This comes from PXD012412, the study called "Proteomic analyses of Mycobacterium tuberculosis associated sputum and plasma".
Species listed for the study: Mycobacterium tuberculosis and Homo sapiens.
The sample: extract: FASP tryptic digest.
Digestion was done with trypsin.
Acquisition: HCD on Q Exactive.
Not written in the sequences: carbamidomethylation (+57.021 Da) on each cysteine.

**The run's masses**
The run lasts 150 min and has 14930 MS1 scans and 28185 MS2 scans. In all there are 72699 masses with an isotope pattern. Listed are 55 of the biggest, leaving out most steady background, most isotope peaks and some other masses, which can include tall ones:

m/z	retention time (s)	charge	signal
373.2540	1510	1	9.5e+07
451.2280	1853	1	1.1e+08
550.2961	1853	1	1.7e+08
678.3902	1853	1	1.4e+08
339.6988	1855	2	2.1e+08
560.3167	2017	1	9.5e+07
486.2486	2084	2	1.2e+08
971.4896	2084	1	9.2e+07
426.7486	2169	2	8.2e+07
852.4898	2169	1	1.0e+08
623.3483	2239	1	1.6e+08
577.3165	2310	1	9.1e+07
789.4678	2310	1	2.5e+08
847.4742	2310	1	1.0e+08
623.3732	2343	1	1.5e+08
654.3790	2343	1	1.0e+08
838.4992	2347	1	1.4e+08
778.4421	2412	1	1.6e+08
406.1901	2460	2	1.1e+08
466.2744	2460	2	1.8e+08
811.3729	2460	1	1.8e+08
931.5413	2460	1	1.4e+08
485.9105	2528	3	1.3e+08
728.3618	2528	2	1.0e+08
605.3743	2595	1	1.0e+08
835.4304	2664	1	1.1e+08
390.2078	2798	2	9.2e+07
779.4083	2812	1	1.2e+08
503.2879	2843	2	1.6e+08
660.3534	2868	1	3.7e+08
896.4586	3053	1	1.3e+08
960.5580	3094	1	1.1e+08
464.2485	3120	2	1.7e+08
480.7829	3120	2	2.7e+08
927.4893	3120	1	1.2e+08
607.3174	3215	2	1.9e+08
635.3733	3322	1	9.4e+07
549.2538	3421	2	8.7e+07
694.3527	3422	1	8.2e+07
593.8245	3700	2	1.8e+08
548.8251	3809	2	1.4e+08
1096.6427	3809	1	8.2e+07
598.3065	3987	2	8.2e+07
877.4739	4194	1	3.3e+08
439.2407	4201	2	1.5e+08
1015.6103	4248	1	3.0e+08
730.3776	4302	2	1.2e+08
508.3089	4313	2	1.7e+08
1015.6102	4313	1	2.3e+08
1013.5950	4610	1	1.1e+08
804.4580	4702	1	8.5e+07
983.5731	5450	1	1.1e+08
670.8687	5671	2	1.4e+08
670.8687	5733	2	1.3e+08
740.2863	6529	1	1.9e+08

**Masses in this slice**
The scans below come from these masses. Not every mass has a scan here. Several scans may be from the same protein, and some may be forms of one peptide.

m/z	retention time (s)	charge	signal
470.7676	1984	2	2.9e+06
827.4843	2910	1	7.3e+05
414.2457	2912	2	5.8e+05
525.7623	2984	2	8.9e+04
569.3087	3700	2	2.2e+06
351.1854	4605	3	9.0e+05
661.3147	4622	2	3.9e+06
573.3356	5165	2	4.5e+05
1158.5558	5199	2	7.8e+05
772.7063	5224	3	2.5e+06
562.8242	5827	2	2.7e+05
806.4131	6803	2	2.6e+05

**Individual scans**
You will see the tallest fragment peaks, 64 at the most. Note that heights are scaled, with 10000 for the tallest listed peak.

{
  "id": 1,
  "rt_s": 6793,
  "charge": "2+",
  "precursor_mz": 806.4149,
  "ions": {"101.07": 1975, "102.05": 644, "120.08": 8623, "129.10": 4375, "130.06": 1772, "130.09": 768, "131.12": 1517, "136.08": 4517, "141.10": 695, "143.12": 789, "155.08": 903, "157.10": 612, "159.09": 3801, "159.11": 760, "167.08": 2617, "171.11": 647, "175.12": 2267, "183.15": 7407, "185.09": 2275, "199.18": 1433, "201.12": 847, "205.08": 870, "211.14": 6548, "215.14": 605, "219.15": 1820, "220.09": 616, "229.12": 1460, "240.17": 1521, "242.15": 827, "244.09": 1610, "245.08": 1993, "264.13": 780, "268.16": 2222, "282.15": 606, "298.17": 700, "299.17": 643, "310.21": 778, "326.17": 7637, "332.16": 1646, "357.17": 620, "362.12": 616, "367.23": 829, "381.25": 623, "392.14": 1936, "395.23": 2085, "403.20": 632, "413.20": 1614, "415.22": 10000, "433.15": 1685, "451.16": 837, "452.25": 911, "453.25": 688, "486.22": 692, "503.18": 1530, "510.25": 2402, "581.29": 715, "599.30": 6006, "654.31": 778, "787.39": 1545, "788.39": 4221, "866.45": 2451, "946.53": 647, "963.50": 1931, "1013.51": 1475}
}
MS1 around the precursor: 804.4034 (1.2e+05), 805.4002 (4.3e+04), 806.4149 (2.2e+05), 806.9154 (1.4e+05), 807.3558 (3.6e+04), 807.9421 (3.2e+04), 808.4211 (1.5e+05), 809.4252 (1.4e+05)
First choice: LLQDEFPGIPSPLDA [0.50]; other [0.50]
From: Hemopexin (HPX, P02790), if the peptide is right
Annotation: 415.22 (y4); 120.08 (imm(F)); 326.17 (int. PLD); 599.30 (b5); 866.45 (y9); 510.25 (int. PSPLD); 268.16 (int. PGI); 395.23 (int. IPSP); 101.07 (imm(Q)); 392.14 (int. DEF); 413.20 (int. SPLD); 1013.51 (b9); 199.18 (a2); 452.25 (b4-H2O); 205.08 (y2); 264.13 (int. PSP-H2O); 581.29 (b5-H2O); 298.17 (int. IPS); 486.22 (int. LQDE); 102.05 (imm(E)); 357.17 (int. LQD); 282.15 (int. PSP)

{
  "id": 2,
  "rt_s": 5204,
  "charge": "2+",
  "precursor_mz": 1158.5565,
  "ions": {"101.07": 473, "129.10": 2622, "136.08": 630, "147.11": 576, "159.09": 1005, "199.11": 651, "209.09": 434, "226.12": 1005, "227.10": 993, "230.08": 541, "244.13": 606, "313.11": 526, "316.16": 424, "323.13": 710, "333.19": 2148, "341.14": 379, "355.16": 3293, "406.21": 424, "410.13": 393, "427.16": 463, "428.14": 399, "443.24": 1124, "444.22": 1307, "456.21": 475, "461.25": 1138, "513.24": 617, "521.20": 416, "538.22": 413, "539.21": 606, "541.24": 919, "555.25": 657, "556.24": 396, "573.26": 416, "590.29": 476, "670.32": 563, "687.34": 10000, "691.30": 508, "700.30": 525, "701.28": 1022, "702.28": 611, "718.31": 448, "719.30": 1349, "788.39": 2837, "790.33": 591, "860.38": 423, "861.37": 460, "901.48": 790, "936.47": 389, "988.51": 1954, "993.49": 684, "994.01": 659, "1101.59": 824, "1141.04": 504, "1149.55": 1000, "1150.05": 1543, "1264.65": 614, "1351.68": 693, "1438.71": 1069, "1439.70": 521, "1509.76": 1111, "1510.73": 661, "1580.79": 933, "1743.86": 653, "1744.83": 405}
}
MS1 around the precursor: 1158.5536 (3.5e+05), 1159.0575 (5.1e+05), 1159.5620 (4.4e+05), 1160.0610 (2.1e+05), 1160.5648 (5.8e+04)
First choice: QSN[+0.9840]NKYAASSYLSLTPEQWK [0.75]; QSNN[+0.9840]KYAASSYLSLTPEQWK [0.15]
The doubt is over which residue is modified.
From: Immunoglobulin lambda-1 light chain (P0DOX8) (or a close relative)
Annotation, assuming the first: 687.34 (y5); 355.16 (int. PEQ); 788.39 (y6); 129.10 (y1-H2O); 333.19 (y2); 988.51 (y8); 1150.05 (prec-NH3 2+); 719.30 (b6-NH3); 444.22 (y3-NH3); 461.25 (y3); 443.24 (y3-H2O); 1509.76 (y13); 1438.71 (y12); 159.09 (imm(W)); 1149.55 (prec-H2O 2+); 227.10 (int. PE); 1580.79 (y14); 541.24 (int. PEQW); 1101.59 (y9); 901.48 (y7); 1351.68 (y11); 993.49 (y17 2+); 1510.73 (b14-H2O); 555.25 (b5-H2O); 1743.86 (y15); 199.11 (int. TP); 136.08 (imm(Y)); 1264.65 (y10); 790.33 (b7-NH3); 147.11 (y1); 670.32 (y5-NH3); 230.08 (int. N[+0.9840]N); 313.11 (b3-H2O); 590.29 (y4); 456.21 (int. TPEQ); 101.07 (a1); 427.16 (b4-H2O); 861.37 (b8-NH3); 718.31 (b6-H2O); 209.09 (int. PE-H2O); 406.21 (int. NKY); 316.16 (y2-NH3); 860.38 (b8-H2O); 573.26 (b5); 428.14 (b4-NH3); 556.24 (b5-NH3); 936.47 (y16 2+)

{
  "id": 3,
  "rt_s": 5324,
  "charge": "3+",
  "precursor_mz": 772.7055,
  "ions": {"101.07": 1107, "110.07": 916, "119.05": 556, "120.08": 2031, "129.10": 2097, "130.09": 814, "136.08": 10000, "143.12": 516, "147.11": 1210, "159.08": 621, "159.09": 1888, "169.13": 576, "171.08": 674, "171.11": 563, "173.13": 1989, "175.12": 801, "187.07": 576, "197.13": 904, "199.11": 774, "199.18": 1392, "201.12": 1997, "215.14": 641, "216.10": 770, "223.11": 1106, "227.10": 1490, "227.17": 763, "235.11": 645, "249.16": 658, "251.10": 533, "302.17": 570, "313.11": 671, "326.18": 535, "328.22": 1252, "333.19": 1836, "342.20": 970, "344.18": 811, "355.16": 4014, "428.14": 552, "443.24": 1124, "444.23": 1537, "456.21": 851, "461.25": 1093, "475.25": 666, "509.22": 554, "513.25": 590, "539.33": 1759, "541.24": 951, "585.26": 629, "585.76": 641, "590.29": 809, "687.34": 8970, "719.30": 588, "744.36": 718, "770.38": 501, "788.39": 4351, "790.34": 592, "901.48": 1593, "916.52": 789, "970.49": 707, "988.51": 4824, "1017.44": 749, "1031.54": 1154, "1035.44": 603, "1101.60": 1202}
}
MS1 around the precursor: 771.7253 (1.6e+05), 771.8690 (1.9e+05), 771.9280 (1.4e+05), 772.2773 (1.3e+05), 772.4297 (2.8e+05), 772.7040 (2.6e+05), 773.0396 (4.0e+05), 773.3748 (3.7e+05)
First choice: QSNN[+0.9840]KYAASSYLSLTPEQWK [0.55]; QSN[+0.9840]NKYAASSYLSLTPEQWK [0.45]
The doubt is over which residue is modified.
From: Immunoglobulin lambda-1 light chain (P0DOX8) (or a close relative)
Annotation, assuming the first: 136.08 (imm(Y)); 687.34 (y5); 988.51 (y8); 788.39 (y6); 355.16 (int. PEQ); 129.10 (y1-H2O); 201.12 (int. LS); 173.13 (int. LS-CO); 159.09 (imm(W)); 333.19 (y2); 901.48 (y7); 444.23 (y3-NH3); 227.10 (int. PE); 147.11 (y1); 1101.60 (y9); 443.24 (y3-H2O); 101.07 (a1); 223.11 (int. SY-CO); 461.25 (y3); 541.24 (int. PEQW); 197.13 (int. LT-H2O); 456.21 (int. TPEQ); 130.09 (y1-NH3); 344.18 (y5 2+); 590.29 (y4); 199.11 (int. TP); 216.10 (b2); 970.49 (y8-H2O); 313.11 (b3-NH3); 235.11 (int. YA); 215.14 (int. LT); 159.08 (int. AS); 1035.44 (b10-NH3); 790.34 (b7-NH3); 719.30 (b6-NH3); 302.17 (int. SLT); 171.11 (int. TP-CO); 428.14 (b4-NH3); 251.10 (int. SY); 770.38 (y6-H2O)

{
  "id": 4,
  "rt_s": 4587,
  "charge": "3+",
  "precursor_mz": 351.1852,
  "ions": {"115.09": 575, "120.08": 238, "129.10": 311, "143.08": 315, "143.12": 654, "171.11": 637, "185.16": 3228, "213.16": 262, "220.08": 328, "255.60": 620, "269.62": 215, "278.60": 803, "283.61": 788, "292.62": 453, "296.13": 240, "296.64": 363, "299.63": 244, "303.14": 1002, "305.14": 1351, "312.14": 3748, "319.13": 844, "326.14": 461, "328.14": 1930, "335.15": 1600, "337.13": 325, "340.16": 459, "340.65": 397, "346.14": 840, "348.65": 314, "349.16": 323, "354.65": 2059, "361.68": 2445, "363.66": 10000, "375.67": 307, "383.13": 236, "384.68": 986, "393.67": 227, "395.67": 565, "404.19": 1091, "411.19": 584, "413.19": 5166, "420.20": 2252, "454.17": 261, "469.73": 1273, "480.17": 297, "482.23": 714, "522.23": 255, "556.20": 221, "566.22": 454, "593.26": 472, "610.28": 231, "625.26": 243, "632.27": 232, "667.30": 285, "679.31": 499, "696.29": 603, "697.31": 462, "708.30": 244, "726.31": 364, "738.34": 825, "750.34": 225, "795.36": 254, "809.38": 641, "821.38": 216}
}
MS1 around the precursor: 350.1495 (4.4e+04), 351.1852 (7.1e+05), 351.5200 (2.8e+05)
First choice: no confident match

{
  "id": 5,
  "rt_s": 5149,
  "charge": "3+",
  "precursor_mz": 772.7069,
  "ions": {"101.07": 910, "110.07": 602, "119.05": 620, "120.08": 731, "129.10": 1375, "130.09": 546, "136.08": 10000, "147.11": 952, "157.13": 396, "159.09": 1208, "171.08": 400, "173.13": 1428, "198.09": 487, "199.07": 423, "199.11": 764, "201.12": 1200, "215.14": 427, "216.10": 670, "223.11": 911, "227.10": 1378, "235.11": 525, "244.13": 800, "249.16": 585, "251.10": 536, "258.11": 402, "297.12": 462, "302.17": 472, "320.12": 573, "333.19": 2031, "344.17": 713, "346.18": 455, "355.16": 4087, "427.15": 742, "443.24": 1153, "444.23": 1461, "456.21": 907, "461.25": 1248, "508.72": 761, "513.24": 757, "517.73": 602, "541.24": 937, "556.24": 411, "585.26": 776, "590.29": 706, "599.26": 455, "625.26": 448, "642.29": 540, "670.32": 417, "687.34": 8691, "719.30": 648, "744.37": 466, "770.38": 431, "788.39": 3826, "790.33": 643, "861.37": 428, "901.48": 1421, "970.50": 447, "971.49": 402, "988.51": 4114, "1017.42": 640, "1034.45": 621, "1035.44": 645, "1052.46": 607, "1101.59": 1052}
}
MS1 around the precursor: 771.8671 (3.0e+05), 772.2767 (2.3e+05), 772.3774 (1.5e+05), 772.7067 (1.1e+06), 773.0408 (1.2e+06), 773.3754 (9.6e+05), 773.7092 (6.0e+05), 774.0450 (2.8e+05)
First choice: QSNN[+0.9840]KYAASSYLSLTPEQWK [0.50]; QSN[+0.9840]NKYAASSYLSLTPEQWK [0.45]
The doubt is over which residue is modified.
From: Immunoglobulin lambda-1 light chain (P0DOX8) (or a close relative)
Annotation, assuming the first: 136.08 (imm(Y)); 687.34 (y5); 988.51 (y8); 355.16 (int. PEQ); 788.39 (y6); 333.19 (y2); 444.23 (y3-NH3); 173.13 (int. LS-CO); 901.48 (y7); 227.10 (int. PE); 129.10 (y1-H2O); 461.25 (y3); 159.09 (imm(W)); 201.12 (int. LS); 443.24 (y3-H2O); 1101.59 (y9); 147.11 (y1); 541.24 (int. PEQW); 223.11 (int. SY-CO); 101.07 (a1); 456.21 (int. TPEQ); 244.13 (int. N[+0.9840]K); 199.11 (int. TP); 427.15 (b4-H2O); 344.17 (y5 2+); 590.29 (y4); 216.10 (b2); 719.30 (b6-NH3); 1035.44 (b10-NH3); 790.33 (b7-NH3); 1034.45 (b10-H2O); 1052.46 (b10); 517.73 (b10-H2O 2+); 130.09 (y1-NH3); 251.10 (int. SY); 235.11 (int. YA); 198.09 (b2-H2O); 302.17 (int. SLT); 599.26 (b11-H2O 2+); 970.50 (y8-H2O); 770.38 (y6-H2O); 861.37 (b8-NH3); 215.14 (int. LT); 199.07 (b2-NH3); 670.32 (y5-NH3); 556.24 (b5-NH3); 258.11 (int. EQ)

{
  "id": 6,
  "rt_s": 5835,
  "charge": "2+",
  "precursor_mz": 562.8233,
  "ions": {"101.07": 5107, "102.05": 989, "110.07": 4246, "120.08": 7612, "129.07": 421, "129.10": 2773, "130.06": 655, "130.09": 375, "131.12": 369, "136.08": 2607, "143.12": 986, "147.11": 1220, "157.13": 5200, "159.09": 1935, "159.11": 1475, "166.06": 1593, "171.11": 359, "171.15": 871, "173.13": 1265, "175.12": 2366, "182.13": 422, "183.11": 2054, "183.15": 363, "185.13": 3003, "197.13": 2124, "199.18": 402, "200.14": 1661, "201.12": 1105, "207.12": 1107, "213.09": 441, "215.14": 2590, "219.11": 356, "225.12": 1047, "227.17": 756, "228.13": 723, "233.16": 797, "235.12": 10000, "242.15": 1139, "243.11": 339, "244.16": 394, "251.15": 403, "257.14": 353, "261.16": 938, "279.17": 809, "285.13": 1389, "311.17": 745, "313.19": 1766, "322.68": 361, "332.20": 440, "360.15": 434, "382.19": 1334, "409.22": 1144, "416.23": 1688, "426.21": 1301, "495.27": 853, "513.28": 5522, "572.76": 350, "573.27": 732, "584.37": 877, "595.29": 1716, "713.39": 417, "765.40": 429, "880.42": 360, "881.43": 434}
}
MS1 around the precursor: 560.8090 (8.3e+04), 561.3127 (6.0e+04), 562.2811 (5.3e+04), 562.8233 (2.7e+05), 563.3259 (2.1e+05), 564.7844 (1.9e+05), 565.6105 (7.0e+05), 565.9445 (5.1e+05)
First choice: ALQVTVPHFL [0.99]
From: BPI fold-containing family B member 2 (BPIFB2, Q8N4F0)
Annotation: 120.08 (imm(F)); 513.28 (y4); 157.13 (a2); 101.07 (imm(Q)); 110.07 (imm(H)); 185.13 (b2); 313.19 (b3); 416.23 (y3); 382.19 (int. PHF); 261.16 (y2-H2O); 495.27 (y4-H2O); 279.17 (y2); 713.39 (y6)

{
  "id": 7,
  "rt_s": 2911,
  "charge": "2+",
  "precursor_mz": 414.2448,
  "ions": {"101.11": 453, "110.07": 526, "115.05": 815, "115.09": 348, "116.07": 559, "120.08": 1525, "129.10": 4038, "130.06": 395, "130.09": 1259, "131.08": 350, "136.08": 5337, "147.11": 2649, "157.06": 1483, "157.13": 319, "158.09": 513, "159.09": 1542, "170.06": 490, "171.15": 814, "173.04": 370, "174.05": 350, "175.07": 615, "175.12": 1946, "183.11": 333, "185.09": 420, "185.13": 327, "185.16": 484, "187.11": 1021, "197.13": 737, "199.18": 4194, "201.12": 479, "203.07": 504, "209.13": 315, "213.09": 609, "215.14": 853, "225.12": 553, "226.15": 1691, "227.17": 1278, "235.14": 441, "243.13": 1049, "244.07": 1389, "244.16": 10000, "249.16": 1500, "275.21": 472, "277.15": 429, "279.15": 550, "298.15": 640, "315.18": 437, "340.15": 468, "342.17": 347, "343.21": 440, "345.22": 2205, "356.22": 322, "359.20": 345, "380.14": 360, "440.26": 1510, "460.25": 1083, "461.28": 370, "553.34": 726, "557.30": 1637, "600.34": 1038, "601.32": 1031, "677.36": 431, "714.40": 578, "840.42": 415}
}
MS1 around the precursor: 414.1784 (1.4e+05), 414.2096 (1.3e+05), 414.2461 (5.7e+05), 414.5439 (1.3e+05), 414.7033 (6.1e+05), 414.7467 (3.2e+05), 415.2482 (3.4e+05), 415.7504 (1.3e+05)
First choice: LLELDPK [0.99]
From: Mucin-5B (MUC5B, Q9HC84)
Annotation: 244.16 (y2); 199.18 (a2); 129.10 (y1-H2O); 147.11 (y1); 226.15 (y2-H2O); 227.17 (b2); 130.09 (y1-NH3); 601.32 (y5); 714.40 (y6); 101.11 (imm(K)); 359.20 (y3); 356.22 (b3)

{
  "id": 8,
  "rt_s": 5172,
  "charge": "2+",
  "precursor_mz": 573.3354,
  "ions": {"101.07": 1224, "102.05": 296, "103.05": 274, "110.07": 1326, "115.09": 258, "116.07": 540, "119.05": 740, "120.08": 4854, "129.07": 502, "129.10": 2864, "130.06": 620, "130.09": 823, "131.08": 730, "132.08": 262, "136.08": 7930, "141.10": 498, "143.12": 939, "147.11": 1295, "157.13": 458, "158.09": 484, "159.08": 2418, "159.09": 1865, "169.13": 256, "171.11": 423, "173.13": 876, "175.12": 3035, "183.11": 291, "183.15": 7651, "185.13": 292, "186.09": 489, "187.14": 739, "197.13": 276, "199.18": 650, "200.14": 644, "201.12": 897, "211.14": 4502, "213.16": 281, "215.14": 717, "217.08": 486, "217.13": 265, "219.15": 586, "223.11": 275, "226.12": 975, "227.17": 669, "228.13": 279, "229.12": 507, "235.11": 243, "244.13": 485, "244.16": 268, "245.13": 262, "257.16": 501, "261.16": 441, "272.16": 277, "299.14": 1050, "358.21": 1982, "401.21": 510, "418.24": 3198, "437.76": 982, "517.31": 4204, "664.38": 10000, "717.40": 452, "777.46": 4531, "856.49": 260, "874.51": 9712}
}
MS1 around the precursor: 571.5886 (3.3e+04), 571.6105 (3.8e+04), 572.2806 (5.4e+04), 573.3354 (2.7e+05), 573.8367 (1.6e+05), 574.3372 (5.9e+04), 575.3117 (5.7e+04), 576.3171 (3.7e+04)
First choice: TGLPLFVGSVR [0.99]
From: Alpha-2-antiplasmin (SERPINF2, P08697)
Annotation: 664.38 (y6); 874.51 (y8); 183.15 (int. LP-CO); 120.08 (imm(F)); 777.46 (y7); 211.14 (int. LP); 517.31 (y5); 418.24 (y4); 175.12 (y1); 159.08 (b2); 358.21 (int. PLF); 437.76 (y8 2+); 226.12 (int. VGS-H2O); 143.12 (int. GL-CO); 131.08 (a2); 401.21 (y4-NH3); 257.16 (y2-NH3); 244.13 (int. VGS); 158.09 (y1-NH3); 171.11 (int. GL); 272.16 (b3); 244.16 (a3)

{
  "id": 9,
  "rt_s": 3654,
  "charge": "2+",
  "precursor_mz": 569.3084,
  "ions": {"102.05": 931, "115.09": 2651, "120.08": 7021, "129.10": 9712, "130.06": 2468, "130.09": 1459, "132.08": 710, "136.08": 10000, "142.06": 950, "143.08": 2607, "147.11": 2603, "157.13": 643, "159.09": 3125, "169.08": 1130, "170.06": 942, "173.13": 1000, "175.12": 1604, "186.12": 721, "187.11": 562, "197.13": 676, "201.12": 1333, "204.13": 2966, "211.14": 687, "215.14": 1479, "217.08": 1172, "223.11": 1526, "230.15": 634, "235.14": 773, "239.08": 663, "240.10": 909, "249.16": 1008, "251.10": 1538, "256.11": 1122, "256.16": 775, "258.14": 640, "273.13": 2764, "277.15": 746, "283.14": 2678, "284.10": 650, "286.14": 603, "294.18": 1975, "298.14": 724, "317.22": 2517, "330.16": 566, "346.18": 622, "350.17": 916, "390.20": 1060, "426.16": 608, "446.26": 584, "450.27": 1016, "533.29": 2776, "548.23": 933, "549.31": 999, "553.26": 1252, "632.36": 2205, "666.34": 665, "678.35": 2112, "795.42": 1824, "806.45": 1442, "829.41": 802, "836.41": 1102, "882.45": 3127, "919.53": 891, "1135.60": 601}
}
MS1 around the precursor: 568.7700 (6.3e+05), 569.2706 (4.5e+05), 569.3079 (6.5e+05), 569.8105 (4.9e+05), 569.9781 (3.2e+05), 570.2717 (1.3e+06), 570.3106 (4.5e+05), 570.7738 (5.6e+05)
First choice: AALSYVSEIGK [0.99]
From: BPI fold-containing family B member 2 (BPIFB2, Q8N4F0)
Annotation: 136.08 (imm(Y)); 129.10 (y1-H2O); 882.45 (y8); 204.13 (y2); 533.29 (y5); 115.09 (a2); 143.08 (b2); 147.11 (y1); 317.22 (y3); 632.36 (y6); 795.42 (y7); 130.09 (y1-NH3); 102.05 (imm(E)); 350.17 (int. SYV); 256.16 (b3); 186.12 (y2-H2O); 258.14 (y5-H2O 2+); 446.26 (y4); 330.16 (int. SEI); 187.11 (y2-NH3)
Looks chimeric with: TKELTSELKENFIR (3+), giving 175.12 (y1); 230.15 (b2); 549.31 (y4); 678.35 (y5); 806.45 (y6); 919.53 (y7); 1135.60 (y9)

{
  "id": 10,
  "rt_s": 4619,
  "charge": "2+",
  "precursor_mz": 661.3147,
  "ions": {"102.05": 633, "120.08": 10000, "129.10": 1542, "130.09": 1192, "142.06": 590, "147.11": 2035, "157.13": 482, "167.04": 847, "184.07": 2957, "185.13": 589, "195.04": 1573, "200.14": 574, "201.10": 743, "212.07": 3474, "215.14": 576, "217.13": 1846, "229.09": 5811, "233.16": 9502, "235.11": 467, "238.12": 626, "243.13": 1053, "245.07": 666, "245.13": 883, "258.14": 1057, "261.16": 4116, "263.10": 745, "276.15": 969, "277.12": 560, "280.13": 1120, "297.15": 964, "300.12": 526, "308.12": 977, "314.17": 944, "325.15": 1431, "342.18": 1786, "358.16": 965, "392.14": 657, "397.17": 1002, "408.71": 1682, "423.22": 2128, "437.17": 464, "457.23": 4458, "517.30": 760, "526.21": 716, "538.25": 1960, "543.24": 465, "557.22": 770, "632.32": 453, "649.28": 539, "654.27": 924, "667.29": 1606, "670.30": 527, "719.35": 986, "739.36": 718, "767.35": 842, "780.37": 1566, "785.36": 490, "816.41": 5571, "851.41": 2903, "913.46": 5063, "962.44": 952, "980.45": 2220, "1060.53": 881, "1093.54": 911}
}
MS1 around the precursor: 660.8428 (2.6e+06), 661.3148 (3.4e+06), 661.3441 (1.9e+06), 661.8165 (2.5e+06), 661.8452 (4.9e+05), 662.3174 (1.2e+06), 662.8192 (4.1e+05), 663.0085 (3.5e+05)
First choice: NNLEALEDFEK [0.99]
From: Lipocalin-1 (LCN1, P31025) (or a close relative)
Annotation: 120.08 (imm(F)); 229.09 (b2); 212.07 (b2-NH3); 851.41 (y7); 980.45 (y8); 423.22 (y3); 147.11 (y1); 538.25 (y4); 342.18 (b3); 667.29 (y5); 780.37 (y6); 129.10 (y1-H2O); 325.15 (b3-NH3); 130.09 (y1-NH3); 258.14 (y2-H2O); 243.13 (int. LE); 276.15 (y2); 358.16 (int. LED); 962.44 (y8-H2O); 314.17 (int. LEA); 1093.54 (y9); 767.35 (b7-NH3); 263.10 (int. DF); 201.10 (a2); 245.07 (int. ED); 392.14 (int. EDF); 102.05 (imm(E)); 185.13 (int. AL); 215.14 (int. LE-CO); 277.12 (int. FE); 649.28 (y5-H2O); 157.13 (int. AL-CO); 235.11 (int. DF-CO)

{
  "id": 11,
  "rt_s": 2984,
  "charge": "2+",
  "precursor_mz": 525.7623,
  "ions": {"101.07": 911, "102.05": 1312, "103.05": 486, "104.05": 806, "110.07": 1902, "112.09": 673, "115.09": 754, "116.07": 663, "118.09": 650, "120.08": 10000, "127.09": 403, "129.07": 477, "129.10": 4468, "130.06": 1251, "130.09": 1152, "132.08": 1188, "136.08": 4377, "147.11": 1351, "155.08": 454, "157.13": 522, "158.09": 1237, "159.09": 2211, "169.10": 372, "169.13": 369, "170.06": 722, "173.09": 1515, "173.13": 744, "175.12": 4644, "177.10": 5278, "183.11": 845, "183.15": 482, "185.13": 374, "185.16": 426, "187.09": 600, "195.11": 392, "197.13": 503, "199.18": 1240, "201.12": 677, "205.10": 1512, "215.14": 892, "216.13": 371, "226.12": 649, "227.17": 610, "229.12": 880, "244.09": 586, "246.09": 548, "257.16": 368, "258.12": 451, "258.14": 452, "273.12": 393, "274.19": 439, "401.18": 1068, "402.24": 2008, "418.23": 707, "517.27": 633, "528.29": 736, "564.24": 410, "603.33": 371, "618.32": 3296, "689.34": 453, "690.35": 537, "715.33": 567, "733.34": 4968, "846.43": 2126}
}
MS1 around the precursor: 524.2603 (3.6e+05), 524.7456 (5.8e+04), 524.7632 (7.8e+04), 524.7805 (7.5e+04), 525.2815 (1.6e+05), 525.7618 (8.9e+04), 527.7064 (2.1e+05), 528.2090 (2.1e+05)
First choice: GFIDTDQVR [0.99]
From: BPI fold-containing family B member 2 (BPIFB2, Q8N4F0)
Annotation: 120.08 (imm(F)); 177.10 (a2); 733.34 (y6); 175.12 (y1); 618.32 (y5); 846.43 (y7); 402.24 (y3); 205.10 (b2); 158.09 (y1-NH3); 101.07 (imm(Q)); 229.12 (int. ID); 201.12 (int. ID-CO); 112.09 (imm(R-NH3)); 517.27 (y4); 187.09 (b2-H2O); 244.09 (int. DQ); 715.33 (y6-H2O); 274.19 (y2); 257.16 (y2-NH3)

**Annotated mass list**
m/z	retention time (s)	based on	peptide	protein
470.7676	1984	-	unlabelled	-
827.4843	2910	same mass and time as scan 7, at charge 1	LLELDPK	MUC5B
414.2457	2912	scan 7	LLELDPK	MUC5B
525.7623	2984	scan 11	GFIDTDQVR	BPIFB2
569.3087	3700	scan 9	AALSYVSEIGK	BPIFB2
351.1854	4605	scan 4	unlabelled	-
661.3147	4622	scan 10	NNLEALEDFEK	LCN1 (or a close relative)
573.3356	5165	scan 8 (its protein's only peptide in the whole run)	TGLPLFVGSVR	SERPINF2 (rests on one peptide)
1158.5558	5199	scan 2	QSN[+0.9840]NKYAASSYLSLTPEQWK (site uncertain)	Immunoglobulin lambda-1 light chain (P0DOX8) (or a close relative)
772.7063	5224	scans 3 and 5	QSNN[+0.9840]KYAASSYLSLTPEQWK (site uncertain)	Immunoglobulin lambda-1 light chain (P0DOX8) (or a close relative)
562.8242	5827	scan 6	ALQVTVPHFL	BPIFB2
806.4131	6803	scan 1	LLQDEFPGIPSPLDA (uncertain)	HPX, if the peptide is right

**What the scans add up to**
- Scans 6, 9 and 11: 3 peptides of BPI fold-containing family B member 2 (BPIFB2, Q8N4F0). These scans cover residues 32-42, 48-57 and 395-403 of its 458 residues.